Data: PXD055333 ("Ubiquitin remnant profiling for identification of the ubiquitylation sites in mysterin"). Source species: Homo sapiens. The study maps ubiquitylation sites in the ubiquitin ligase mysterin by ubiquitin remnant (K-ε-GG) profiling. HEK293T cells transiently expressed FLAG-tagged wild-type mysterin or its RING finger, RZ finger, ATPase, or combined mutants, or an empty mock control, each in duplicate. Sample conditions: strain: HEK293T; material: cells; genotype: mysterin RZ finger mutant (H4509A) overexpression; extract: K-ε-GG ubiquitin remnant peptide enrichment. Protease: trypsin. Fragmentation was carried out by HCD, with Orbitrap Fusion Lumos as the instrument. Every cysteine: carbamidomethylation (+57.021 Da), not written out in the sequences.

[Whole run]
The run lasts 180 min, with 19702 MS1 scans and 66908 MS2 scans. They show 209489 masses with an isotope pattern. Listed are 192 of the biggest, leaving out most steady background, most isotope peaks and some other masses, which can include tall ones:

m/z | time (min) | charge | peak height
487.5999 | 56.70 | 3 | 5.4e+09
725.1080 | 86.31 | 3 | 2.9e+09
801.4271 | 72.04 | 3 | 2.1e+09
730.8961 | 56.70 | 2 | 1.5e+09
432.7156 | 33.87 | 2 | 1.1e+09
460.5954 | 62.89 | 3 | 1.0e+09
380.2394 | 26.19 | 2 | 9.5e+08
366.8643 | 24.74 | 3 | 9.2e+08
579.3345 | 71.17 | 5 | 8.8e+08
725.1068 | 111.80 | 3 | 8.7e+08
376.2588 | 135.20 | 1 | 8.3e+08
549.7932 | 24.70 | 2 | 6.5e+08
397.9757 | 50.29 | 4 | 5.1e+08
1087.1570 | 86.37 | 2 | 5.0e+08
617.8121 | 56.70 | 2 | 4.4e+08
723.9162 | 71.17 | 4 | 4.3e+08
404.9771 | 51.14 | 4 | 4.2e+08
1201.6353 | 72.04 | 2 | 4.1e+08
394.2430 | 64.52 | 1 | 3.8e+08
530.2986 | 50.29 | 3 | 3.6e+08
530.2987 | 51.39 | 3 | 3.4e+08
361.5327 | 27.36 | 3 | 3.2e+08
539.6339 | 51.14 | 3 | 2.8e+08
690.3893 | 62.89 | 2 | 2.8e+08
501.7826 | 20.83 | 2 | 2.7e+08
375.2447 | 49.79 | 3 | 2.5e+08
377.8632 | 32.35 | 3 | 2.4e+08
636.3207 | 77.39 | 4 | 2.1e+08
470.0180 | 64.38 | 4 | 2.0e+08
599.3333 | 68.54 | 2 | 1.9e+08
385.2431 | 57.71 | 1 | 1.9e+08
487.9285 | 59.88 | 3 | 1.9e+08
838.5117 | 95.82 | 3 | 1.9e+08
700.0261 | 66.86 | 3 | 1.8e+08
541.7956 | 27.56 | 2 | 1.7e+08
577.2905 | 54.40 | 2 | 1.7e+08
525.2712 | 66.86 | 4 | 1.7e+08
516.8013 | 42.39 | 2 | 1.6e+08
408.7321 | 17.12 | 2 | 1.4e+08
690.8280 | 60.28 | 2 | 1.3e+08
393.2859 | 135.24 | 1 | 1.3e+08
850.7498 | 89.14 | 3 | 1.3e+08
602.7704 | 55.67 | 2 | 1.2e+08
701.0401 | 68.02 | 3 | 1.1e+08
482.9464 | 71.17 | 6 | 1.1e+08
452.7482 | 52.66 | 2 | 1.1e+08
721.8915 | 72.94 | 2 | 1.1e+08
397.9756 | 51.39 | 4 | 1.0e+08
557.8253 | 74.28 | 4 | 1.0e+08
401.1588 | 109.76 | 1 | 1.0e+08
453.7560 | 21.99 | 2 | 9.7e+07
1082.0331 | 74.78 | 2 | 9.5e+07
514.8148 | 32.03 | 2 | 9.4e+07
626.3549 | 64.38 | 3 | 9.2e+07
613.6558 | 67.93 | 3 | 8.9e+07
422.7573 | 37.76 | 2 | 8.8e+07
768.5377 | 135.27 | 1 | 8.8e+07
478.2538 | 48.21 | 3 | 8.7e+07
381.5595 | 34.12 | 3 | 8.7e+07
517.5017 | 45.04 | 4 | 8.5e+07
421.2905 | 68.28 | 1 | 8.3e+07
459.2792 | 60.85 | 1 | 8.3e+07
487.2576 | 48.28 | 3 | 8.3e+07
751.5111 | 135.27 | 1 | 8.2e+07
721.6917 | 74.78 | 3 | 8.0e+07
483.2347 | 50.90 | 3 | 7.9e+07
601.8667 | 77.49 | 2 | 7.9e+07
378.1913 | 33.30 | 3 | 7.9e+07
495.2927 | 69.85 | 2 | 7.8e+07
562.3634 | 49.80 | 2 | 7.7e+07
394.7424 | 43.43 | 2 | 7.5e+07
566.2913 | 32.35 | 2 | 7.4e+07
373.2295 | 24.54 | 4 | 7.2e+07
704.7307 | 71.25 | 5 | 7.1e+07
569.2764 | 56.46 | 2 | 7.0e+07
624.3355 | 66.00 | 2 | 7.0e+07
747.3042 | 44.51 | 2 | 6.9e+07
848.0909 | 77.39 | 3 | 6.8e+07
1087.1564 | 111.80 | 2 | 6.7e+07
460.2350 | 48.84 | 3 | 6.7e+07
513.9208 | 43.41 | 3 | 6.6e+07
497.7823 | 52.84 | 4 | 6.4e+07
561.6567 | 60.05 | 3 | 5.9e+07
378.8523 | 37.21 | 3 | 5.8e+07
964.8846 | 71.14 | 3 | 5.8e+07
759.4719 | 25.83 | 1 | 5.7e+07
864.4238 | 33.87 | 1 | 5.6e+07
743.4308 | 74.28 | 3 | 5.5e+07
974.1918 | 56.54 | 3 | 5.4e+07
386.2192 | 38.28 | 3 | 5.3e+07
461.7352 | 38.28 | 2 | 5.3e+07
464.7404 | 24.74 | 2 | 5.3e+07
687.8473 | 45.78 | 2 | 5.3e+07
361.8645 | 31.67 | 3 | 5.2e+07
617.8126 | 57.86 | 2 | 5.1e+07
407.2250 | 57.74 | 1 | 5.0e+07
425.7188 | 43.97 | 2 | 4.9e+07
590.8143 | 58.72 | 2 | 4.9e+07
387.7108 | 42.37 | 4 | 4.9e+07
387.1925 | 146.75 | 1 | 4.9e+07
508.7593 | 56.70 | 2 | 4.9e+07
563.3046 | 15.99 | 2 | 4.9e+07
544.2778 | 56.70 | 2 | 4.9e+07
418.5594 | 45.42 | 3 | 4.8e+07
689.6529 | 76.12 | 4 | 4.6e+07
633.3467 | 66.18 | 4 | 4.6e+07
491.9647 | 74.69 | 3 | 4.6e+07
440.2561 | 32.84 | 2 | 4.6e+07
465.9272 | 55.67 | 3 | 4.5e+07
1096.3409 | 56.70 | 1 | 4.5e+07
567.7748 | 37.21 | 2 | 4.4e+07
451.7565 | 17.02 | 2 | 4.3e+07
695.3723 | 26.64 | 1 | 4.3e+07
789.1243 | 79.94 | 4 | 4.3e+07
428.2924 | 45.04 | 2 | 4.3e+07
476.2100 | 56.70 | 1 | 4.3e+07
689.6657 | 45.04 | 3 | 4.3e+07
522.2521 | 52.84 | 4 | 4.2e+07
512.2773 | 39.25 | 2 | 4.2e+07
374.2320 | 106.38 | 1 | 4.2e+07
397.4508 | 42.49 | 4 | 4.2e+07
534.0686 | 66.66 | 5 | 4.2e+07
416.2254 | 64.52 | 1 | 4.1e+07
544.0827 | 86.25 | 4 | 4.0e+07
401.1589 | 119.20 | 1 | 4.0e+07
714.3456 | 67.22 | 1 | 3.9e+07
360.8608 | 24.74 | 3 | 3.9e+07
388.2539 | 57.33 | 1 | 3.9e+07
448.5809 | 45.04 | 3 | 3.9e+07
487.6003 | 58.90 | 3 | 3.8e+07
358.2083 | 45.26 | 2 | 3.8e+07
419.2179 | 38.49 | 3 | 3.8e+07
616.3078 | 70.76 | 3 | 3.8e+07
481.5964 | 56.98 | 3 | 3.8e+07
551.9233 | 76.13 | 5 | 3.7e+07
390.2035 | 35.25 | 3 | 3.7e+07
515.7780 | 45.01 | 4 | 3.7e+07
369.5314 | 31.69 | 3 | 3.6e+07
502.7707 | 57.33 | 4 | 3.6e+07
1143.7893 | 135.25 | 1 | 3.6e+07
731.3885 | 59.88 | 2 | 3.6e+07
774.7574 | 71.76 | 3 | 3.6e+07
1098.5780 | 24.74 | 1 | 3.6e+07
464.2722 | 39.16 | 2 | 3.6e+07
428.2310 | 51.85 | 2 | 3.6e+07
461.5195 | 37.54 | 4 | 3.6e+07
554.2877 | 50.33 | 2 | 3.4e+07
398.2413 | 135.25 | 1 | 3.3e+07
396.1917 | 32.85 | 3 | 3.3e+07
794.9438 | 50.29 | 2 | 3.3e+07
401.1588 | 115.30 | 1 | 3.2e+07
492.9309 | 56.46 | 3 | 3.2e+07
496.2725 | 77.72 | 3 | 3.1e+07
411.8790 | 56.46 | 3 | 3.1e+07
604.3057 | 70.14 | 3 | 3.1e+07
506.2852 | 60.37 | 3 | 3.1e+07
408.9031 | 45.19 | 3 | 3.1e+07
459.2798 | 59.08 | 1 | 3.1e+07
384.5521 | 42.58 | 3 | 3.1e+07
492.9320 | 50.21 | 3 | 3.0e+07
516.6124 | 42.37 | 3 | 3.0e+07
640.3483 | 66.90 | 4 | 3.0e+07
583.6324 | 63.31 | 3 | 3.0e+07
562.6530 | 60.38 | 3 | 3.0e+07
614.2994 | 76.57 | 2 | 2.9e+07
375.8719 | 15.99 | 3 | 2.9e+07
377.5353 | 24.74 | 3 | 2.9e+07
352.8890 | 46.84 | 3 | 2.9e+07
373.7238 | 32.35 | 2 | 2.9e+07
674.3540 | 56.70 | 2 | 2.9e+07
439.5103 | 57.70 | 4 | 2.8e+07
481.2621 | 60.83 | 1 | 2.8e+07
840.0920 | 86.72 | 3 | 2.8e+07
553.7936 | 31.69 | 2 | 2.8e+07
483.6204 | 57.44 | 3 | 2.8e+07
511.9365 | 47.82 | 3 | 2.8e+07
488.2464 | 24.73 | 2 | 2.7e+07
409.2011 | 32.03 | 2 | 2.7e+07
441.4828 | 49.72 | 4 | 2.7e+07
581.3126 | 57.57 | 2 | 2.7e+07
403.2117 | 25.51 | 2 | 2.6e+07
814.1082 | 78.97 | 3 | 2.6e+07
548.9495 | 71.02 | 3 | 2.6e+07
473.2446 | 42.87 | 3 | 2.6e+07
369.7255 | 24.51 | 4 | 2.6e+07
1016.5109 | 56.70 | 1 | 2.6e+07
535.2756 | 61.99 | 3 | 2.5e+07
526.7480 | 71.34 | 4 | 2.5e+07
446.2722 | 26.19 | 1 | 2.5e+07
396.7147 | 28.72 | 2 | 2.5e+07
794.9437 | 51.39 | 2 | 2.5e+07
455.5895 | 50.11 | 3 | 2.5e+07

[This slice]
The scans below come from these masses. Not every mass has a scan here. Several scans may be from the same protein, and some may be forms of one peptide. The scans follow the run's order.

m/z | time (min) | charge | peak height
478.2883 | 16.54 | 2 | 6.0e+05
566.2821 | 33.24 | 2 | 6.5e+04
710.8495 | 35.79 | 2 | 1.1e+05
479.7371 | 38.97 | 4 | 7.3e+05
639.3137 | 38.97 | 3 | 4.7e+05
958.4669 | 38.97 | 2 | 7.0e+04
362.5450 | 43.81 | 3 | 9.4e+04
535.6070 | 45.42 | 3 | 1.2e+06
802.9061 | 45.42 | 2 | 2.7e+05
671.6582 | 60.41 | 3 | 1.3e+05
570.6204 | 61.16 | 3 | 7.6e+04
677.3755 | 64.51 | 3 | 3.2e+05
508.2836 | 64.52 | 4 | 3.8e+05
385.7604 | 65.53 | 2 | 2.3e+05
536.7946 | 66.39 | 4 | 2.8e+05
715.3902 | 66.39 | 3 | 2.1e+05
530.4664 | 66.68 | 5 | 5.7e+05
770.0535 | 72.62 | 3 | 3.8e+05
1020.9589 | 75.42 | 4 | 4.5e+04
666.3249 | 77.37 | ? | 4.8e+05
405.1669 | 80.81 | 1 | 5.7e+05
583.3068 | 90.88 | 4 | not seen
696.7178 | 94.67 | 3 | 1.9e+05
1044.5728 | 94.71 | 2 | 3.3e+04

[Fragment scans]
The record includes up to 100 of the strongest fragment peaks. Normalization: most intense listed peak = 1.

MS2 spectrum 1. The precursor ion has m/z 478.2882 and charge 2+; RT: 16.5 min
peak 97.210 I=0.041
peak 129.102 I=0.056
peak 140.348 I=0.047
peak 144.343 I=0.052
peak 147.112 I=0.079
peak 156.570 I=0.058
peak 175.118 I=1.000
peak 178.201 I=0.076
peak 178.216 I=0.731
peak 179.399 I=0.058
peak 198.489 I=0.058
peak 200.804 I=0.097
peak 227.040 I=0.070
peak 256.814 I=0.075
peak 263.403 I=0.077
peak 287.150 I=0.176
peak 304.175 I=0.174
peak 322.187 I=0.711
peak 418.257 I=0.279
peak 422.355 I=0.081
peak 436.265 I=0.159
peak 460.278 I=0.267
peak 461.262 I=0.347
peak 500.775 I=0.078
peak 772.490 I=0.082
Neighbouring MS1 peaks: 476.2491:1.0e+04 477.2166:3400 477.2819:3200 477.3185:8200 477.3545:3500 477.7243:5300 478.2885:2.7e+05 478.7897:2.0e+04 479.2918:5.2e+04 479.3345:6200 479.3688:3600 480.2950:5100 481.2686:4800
Labelled peaks: no assignments
Best hit: no peptide assigned

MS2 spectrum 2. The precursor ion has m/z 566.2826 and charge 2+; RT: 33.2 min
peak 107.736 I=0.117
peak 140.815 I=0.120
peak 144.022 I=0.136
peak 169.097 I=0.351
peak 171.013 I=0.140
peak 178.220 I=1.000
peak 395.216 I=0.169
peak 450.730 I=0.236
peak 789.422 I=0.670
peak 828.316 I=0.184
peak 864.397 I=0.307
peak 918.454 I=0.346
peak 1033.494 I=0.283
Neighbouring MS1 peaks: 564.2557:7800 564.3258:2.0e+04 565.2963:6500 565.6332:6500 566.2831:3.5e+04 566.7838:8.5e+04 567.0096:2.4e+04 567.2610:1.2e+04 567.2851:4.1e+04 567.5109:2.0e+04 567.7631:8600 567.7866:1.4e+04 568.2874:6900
Labelled peaks: {"864.397": "y(7)", "169.097": "b(2) +PA"}
Best hit: PAVSK[GG]GDGMR
Conf.: 60%
Source protein: AP-2 complex subunit alpha-2 (AP2A2, O94973) (or a close relative), if the peptide is right

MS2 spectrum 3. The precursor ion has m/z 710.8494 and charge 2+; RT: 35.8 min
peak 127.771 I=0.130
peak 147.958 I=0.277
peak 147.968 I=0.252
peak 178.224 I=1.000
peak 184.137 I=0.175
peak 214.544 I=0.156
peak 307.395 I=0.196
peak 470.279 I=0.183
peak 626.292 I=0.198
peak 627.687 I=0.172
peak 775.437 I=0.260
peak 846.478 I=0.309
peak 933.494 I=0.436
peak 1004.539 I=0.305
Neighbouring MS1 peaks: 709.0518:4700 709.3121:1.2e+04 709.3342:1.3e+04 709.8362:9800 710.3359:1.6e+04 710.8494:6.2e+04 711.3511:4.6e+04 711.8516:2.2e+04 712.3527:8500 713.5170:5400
Labelled peaks: {"775.437": "y(6)", "846.478": "y(7) +A", "933.494": "y(8) +S", "1004.539": "y(9) +A"}
Best hit: EGTEASASK[GG]GLEK
Conf.: 70%
Other candidates: EGTEASASKGLEK[GG] (confidence 20%)
Source protein: Signal peptide peptidase (HM13, Q8TCT9)

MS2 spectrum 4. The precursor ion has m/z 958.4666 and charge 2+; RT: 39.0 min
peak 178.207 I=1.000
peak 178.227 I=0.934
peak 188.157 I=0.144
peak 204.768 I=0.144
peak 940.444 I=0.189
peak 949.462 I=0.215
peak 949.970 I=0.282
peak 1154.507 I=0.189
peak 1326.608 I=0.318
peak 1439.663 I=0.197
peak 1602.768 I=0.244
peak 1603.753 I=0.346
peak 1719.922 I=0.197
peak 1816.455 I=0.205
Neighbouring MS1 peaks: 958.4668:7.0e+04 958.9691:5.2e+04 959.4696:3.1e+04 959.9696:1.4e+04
Labelled peaks: {"1154.507": "y(11)", "1326.608": "y(13) +AT", "1439.663": "y(14) +L", "1602.768": "y(15) +Y", "949.462": "p-H2O^2", "949.970": "p-NH3^2"}
Best hit: AK[GG]YLATSQPRPDSSGSH
Conf.: 90%
Source protein: Protein tweety homolog 3 (TTYH3, Q9C0H2)

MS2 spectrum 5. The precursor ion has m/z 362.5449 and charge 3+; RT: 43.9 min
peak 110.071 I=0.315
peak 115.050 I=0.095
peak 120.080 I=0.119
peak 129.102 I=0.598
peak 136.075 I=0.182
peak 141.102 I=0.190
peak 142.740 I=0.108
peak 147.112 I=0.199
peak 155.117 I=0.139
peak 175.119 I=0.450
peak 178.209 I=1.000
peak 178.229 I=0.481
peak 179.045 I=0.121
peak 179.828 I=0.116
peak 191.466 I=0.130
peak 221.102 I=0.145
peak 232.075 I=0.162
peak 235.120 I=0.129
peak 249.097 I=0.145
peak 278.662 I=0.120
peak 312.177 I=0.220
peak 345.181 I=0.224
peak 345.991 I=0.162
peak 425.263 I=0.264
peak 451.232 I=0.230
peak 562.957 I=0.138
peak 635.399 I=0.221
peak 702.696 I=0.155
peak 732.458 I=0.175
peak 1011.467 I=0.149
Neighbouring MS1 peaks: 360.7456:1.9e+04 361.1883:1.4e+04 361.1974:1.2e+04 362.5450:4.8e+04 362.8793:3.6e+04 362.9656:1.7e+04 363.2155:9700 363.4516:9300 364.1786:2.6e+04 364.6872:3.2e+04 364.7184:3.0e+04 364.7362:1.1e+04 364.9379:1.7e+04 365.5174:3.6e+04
Labelled peaks: {"175.119": "y(1) +R", "312.177": "y(2) +H", "425.263": "y(3) +I", "635.399": "y(5) +PI", "732.458": "y(6) +P", "451.232": "b(3) +[Gln->pyro-Glu]-QK[GG]P", "110.071": "Imm-H"}
Best hit: [Gln->pyro-Glu]-QK[GG]PPIIHR
Conf.: 98%
Source protein: Cyclin-G-associated kinase (GAK, O14976)

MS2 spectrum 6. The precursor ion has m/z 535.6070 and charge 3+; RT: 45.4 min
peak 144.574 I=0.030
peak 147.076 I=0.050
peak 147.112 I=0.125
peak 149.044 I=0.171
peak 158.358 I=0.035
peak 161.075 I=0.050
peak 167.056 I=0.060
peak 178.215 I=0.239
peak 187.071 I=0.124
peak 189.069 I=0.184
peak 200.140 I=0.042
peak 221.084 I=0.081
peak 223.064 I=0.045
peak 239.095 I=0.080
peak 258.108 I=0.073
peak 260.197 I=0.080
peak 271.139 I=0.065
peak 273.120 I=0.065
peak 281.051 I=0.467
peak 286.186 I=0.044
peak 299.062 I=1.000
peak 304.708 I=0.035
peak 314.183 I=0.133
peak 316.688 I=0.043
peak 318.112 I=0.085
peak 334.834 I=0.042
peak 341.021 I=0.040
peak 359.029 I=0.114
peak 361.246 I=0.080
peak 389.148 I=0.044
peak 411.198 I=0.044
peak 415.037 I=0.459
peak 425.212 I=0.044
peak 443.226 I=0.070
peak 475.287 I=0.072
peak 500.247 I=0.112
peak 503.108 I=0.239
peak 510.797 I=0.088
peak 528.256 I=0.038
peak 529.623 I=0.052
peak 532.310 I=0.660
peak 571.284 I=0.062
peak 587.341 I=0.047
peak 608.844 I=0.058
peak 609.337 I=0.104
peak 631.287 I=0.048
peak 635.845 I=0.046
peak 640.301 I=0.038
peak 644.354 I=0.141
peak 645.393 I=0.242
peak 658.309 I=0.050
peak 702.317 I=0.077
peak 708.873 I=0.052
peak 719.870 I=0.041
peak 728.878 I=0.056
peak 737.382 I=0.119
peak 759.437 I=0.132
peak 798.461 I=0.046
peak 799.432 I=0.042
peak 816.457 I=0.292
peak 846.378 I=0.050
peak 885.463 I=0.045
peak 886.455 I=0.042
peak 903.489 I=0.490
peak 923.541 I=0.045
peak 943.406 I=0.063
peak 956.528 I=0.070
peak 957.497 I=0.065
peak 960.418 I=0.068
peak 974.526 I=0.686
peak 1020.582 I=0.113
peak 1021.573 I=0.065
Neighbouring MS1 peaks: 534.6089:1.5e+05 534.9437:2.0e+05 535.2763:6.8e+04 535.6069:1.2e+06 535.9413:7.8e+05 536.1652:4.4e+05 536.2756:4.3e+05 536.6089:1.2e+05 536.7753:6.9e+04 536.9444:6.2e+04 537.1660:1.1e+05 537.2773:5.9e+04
Labelled peaks: {"147.112": "y(1) +K", "260.197": "y(2) +L", "361.246": "y(3) +T", "475.287": "y(4) +N", "532.310": "y(5) +G", "645.393": "y(6) +L", "759.437": "y(7) +N", "816.457": "y(8) +G", "903.489": "y(9) +S", "974.526": "y(10) +A", "644.354": "y(12)^2 +AK[GG]", "708.873": "y(13)^2 +E", "737.382": "y(14)^2 +G", "189.069": "b(2) +MG", "318.112": "b(3) +E", "389.148": "b(4) +A", "631.287": "b(5) +K[GG]", "702.317": "b(6) +A", "846.378": "b(8) +SG", "960.418": "b(9) +N", "799.432": "y(8)-NH3", "886.455": "y(9)-NH3", "957.497": "y(10)-NH3", "635.845": "y(12)-NH3^2", "728.878": "y(14)-NH3^2", "528.256": "b(10)-H2O^2", "161.075": "a(2)", "187.071": "GE internal", "258.108": "GEA internal", "273.120": "GNT internal", "286.186": "AK[GG]-CO internal", "314.183": "AK[GG] internal", "425.212": "EAK[GG]-H2O internal", "443.226": "EAK[GG] internal", "500.247": "GEAK[GG] internal"}
Best hit: MGEAK[GG]ASGNLGNTLK
Conf.: 99%
Source protein: G-protein-signaling modulator 1 (GPSM1, Q86YR5)

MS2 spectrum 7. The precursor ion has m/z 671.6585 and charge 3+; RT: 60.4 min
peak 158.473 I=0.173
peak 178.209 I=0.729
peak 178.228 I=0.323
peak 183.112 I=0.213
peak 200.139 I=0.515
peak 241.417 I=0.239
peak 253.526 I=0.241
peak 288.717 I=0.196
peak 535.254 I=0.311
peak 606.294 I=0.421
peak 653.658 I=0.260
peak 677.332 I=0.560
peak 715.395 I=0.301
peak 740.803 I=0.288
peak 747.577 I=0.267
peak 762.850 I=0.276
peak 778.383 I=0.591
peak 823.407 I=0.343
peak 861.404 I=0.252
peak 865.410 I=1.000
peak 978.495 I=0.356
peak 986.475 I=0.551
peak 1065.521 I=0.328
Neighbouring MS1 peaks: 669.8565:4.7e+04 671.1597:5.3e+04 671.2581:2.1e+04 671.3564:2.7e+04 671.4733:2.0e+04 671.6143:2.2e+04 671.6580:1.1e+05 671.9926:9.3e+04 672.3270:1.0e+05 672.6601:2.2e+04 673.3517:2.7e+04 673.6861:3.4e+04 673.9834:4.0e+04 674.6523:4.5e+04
Labelled peaks: {"535.254": "y(4)", "606.294": "y(5) +A", "677.332": "y(6) +A", "778.383": "y(7) +T", "865.410": "y(8) +S", "978.495": "y(9) +L", "1065.521": "y(10) +S", "200.139": "a(2)"}
Best hit: QVFDSK[GG]ESLSTAAECVK
Conf.: 90%
Source protein: Exocyst complex component 8 (EXOC8, Q8IYI6)

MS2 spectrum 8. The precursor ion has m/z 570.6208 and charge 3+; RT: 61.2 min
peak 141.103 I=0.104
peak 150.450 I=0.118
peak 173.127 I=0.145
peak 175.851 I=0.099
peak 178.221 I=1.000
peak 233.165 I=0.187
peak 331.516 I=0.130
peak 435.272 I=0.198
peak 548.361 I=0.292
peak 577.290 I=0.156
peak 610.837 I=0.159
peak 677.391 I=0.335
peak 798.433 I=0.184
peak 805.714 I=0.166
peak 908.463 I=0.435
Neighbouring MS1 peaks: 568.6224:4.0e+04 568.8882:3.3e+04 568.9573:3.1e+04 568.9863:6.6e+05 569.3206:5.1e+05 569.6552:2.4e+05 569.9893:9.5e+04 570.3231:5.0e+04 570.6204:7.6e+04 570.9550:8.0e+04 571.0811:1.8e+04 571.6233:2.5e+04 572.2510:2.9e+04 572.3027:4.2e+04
Labelled peaks: {"435.272": "y(3) +FLR", "548.361": "y(4) +L", "677.391": "y(5) +E", "908.463": "y(7) +AC"}
Best hit: LGQCTK[GG]ACELFLR
Conf.: 90%
Source protein: Exocyst complex component 8 (EXOC8, Q8IYI6)

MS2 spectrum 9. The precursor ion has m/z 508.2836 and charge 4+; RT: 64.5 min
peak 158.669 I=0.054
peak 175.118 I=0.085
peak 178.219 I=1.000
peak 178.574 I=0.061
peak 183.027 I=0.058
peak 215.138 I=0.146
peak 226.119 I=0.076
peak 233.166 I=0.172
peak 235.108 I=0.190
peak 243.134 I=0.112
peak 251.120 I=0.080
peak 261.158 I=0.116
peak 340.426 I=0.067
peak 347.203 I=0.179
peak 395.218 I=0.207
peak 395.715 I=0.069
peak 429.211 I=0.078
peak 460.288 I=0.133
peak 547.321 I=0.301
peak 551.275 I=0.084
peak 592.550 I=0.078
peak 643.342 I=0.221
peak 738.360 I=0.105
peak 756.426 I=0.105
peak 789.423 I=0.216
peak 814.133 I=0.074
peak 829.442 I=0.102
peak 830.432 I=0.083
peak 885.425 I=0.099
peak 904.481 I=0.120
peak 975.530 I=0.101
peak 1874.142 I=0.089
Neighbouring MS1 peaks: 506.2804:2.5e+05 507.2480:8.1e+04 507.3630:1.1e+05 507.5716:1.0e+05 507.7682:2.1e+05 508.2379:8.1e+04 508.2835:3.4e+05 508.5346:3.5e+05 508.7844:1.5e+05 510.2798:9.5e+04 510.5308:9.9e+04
Labelled peaks: {"175.118": "y(1) +R", "347.203": "y(3) +AT", "460.288": "y(4) +L", "547.321": "y(5) +S", "904.481": "y(7) +DK[GG]", "975.530": "y(8) +A", "243.134": "b(2) +LE", "829.442": "b(7)", "215.138": "a(2)", "429.211": "ADK[GG] internal"}
Best hit: LEELKESILADK[GG]SLATR
Conf.: 99%
Source protein: 26S proteasome non-ATPase regulatory subunit 10 (PSMD10, O75832)

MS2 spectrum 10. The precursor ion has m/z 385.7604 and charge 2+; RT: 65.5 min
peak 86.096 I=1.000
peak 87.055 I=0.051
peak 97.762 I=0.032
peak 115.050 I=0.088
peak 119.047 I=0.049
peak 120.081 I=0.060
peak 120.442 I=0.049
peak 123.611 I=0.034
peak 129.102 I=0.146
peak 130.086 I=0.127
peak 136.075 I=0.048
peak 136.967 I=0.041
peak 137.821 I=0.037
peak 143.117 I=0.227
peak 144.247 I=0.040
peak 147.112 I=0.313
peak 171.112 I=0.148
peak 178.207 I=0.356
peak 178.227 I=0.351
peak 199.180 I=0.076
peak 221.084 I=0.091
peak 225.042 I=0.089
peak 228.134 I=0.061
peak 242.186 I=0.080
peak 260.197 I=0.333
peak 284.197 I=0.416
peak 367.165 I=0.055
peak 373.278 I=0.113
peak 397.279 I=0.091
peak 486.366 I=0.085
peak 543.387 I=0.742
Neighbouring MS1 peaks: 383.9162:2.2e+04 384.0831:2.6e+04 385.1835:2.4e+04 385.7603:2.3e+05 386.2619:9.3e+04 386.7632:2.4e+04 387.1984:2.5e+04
Labelled peaks: {"147.112": "y(1) +K", "260.197": "y(2) +L", "373.278": "y(3) +I", "486.366": "y(4) +L", "543.387": "y(5) +G", "115.050": "b(2) +GG", "228.134": "b(3) +L", "129.102": "y(1)-H2O", "130.086": "y(1)-NH3", "242.186": "y(2)-H2O", "87.055": "a(2)", "143.117": "GL-CO internal", "171.112": "GL internal", "284.197": "LGL internal", "397.279": "LGLI internal", "86.096": "Imm-L/I"}
Best hit: GGLGLILK
Conf.: 95%
Source protein: 26S proteasome non-ATPase regulatory subunit 10 (PSMD10, O75832)

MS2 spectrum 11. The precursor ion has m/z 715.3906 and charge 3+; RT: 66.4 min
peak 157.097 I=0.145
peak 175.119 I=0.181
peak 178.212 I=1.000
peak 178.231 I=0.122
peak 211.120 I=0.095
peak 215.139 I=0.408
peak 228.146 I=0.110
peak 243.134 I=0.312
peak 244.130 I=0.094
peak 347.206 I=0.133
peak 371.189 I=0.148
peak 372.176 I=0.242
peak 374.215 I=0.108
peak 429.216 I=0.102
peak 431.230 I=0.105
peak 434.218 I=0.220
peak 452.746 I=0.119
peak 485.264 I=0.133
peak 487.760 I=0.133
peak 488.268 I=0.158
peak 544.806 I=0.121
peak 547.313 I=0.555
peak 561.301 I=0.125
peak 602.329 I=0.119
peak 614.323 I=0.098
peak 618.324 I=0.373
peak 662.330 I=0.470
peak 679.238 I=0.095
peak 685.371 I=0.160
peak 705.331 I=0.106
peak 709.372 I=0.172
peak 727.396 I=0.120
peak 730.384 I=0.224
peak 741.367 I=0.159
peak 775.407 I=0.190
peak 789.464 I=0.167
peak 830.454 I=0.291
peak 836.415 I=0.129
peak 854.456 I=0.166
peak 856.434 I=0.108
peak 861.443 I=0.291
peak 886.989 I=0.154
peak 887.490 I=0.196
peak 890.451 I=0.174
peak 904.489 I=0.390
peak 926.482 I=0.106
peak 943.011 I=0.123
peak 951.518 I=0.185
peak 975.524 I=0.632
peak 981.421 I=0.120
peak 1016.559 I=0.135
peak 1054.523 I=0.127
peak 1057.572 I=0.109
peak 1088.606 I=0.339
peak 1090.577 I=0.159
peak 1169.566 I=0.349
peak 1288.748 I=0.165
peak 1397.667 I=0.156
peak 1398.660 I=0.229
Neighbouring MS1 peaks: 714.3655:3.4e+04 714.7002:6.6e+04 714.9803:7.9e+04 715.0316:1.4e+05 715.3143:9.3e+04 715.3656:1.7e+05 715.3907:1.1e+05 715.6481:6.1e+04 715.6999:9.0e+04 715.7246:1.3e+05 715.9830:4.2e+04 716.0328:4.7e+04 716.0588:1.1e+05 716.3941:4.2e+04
Relative to scan 9, this peptide measures about 114.04 Da heavier. Recurring here: that scan's b(2), y(1), y(3), y(5), y(7) and y(8).
Labelled peaks: {"175.119": "y(1) +R", "347.206": "y(3) +AT", "547.313": "y(5) +SL", "789.464": "y(6) +K[GG]", "904.489": "y(7) +D", "452.746": "y(7)^2", "975.524": "y(8) +A", "488.268": "y(8)^2", "1088.606": "y(9) +L", "544.806": "y(9)^2", "830.454": "y(13)^2", "886.989": "y(14)^2 +L", "951.518": "y(15)^2 +E", "243.134": "b(2) +LE", "372.176": "b(3) +E", "485.264": "b(4) +L", "727.396": "b(5) +K[GG]", "856.434": "b(6) +E", "943.011": "y(15)-NH3^2", "926.482": "b(15)-NH3^2", "215.139": "a(2)", "887.490": "y(14)^2 isotope"}
Best hit: LEELK[GG]ESILADK[GG]SLATR
Conf.: 90%
Source protein: 26S proteasome non-ATPase regulatory subunit 10 (PSMD10, O75832)

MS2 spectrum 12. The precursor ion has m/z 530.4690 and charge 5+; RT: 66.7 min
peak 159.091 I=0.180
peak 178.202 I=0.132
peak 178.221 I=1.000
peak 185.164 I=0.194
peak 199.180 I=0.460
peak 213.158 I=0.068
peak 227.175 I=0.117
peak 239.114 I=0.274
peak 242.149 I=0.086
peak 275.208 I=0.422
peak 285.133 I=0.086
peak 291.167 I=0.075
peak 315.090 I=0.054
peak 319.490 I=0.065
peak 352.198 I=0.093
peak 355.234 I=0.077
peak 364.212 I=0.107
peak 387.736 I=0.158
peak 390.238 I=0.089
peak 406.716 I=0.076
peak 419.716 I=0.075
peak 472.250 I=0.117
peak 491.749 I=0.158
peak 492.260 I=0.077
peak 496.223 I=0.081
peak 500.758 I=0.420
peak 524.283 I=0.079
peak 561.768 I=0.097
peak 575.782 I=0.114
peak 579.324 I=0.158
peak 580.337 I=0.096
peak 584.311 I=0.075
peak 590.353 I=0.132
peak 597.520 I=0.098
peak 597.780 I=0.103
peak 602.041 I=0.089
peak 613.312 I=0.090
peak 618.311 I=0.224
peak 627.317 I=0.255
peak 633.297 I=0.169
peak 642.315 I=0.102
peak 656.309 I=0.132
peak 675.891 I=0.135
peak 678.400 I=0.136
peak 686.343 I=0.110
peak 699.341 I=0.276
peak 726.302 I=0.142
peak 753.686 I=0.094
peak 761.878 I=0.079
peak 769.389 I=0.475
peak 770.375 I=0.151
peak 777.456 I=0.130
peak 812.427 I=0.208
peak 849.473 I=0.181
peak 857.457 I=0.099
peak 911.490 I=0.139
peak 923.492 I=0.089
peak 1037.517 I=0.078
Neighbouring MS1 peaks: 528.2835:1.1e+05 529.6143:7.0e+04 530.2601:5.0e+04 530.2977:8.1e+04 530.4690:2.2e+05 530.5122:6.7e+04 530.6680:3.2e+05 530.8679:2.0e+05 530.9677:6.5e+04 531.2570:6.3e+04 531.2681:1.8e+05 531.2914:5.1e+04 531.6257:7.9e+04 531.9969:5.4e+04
Labelled peaks: no assignments
Best hit: unassigned

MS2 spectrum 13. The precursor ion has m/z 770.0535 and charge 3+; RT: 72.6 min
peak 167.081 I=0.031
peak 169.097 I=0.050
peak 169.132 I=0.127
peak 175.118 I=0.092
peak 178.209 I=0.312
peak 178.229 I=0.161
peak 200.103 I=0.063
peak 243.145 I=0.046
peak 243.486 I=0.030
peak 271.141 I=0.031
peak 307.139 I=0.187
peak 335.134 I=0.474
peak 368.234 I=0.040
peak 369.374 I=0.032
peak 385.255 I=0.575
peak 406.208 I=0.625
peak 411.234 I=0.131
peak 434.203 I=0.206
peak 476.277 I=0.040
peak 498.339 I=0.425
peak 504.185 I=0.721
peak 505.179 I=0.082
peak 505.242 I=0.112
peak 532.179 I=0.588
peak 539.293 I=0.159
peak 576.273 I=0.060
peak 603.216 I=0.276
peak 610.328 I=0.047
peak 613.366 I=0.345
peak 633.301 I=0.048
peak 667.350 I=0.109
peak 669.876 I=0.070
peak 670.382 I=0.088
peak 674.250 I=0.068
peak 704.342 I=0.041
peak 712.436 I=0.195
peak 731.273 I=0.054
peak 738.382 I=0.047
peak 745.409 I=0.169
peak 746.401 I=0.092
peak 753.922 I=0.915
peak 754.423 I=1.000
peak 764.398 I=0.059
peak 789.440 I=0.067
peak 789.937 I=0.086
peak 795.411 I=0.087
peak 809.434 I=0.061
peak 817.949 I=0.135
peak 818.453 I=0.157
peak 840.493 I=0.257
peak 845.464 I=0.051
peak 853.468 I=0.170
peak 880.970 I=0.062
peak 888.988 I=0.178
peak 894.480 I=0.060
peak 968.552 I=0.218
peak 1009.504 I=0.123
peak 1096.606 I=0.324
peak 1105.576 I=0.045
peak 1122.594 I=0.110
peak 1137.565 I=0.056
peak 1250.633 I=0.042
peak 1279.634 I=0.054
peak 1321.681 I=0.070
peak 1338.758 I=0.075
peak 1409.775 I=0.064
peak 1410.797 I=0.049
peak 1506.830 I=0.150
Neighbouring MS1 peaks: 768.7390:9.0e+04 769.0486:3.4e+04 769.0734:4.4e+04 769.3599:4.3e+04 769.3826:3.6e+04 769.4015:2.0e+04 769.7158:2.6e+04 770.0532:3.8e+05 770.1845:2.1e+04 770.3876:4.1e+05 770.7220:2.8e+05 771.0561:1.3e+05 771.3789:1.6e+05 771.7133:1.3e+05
Labelled peaks: no assignments
Best hit: no reliable match

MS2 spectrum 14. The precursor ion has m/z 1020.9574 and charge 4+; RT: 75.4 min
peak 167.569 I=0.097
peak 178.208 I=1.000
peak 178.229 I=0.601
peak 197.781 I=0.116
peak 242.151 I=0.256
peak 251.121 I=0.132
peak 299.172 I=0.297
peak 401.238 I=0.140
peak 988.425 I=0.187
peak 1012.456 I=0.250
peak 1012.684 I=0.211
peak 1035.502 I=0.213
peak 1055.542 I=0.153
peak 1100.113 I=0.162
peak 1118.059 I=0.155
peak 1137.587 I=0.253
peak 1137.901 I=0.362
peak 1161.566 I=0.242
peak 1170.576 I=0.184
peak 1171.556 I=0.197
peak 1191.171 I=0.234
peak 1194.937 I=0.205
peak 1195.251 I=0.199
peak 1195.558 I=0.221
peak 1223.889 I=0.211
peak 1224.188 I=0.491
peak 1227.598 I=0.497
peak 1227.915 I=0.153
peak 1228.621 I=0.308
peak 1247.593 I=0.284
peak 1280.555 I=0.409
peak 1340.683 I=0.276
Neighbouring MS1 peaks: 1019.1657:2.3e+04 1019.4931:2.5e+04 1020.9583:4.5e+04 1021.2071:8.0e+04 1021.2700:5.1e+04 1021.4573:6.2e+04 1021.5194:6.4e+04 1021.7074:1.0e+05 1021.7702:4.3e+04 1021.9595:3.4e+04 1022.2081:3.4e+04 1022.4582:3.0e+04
Labelled peaks: no assignments
Best hit: not identified

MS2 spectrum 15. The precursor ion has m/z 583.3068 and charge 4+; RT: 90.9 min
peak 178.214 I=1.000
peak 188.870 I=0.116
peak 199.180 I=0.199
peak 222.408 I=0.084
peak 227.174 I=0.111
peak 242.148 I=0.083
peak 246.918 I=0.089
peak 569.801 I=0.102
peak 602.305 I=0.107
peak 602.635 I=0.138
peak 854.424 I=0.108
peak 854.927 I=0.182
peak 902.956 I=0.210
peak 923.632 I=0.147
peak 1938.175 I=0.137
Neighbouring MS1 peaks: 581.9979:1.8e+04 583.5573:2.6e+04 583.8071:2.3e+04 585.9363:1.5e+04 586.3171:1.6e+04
Labelled peaks: {"854.424": "y(12)^2", "902.956": "y(13)^2 +P", "602.305": "y(13)^3", "227.174": "b(2) +LL", "199.180": "a(2)", "602.635": "y(13)^3 isotope", "854.927": "y(12)^2 isotope"}
Best hit: LLLADPPLMHK[GG]YEEFMLR
Conf.: 60%
Source protein: E3 ubiquitin-protein ligase RNF19B (RNF19B, Q6ZMZ0), if the peptide is right

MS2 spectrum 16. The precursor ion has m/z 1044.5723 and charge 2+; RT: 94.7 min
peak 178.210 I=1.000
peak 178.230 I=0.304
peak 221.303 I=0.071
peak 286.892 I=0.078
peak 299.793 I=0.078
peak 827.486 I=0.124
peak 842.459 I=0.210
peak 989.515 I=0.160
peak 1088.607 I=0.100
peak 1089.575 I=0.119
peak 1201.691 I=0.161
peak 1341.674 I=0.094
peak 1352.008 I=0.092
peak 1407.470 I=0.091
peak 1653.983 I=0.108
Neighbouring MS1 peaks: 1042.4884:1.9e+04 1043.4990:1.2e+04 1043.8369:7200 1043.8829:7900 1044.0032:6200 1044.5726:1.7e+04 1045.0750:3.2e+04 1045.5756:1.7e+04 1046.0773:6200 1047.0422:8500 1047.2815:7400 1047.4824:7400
Labelled peaks: {"842.459": "y(7)", "989.515": "y(8) +F", "1088.607": "y(9) +V", "1201.691": "y(10) +L", "1653.983": "y(13) +PIK[GG]", "827.486": "y(13)^2"}
Best hit: SFEAPIK[GG]LVFPQDLLEK
Conf.: 90%
Source protein: Signal peptide peptidase (HM13, Q8TCT9)

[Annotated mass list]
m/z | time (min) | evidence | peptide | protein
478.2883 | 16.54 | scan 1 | not assigned | -
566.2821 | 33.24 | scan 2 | PAVSK[GG]GDGMR (uncertain) | AP2A2 (or a close relative), if the peptide is right
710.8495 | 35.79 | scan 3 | EGTEASASK[GG]GLEK (site uncertain) | HM13
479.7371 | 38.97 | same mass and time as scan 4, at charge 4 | AK[GG]YLATSQPRPDSSGSH | TTYH3
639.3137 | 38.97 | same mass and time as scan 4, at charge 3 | AK[GG]YLATSQPRPDSSGSH | TTYH3
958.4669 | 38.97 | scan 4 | AK[GG]YLATSQPRPDSSGSH | TTYH3
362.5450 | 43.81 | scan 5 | [Gln->pyro-Glu]-QK[GG]PPIIHR | GAK
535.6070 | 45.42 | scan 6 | MGEAK[GG]ASGNLGNTLK | GPSM1
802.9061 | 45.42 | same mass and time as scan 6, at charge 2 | MGEAK[GG]ASGNLGNTLK | GPSM1
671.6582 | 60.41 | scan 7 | QVFDSK[GG]ESLSTAAECVK | EXOC8
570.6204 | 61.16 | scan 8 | LGQCTK[GG]ACELFLR | EXOC8
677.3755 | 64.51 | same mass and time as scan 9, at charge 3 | LEELKESILADK[GG]SLATR | PSMD10
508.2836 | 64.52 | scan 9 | LEELKESILADK[GG]SLATR | PSMD10
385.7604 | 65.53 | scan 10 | GGLGLILK | PSMD10
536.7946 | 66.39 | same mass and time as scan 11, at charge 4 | LEELK[GG]ESILADK[GG]SLATR | PSMD10
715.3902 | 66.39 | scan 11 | LEELK[GG]ESILADK[GG]SLATR | PSMD10
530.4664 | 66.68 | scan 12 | not assigned | -
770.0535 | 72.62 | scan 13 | not assigned | -
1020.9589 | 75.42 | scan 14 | not assigned | -
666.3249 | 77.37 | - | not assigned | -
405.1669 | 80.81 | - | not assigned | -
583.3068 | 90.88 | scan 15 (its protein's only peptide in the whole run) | LLLADPPLMHK[GG]YEEFMLR (uncertain) | RNF19B, if the peptide is right (rests on one peptide)
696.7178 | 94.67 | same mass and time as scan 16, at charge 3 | SFEAPIK[GG]LVFPQDLLEK | HM13
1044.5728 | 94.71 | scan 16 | SFEAPIK[GG]LVFPQDLLEK | HM13

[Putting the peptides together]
- Scans 3 and 16: 2 peptides of Signal peptide peptidase (HM13, Q8TCT9). These scans cover residues 235-251 and 362-374 of its 377 residues.
- Scans 7 and 8: 2 peptides of Exocyst complex component 8 (EXOC8, Q8IYI6). These scans cover residues 421-433 and 507-523 of its 725 residues.
- Scans 9, 10 and 11: 2 peptides of 26S proteasome non-ATPase regulatory subunit 10 (PSMD10, O75832). These scans cover residues 19-35 and 214-221 of its 226 residues.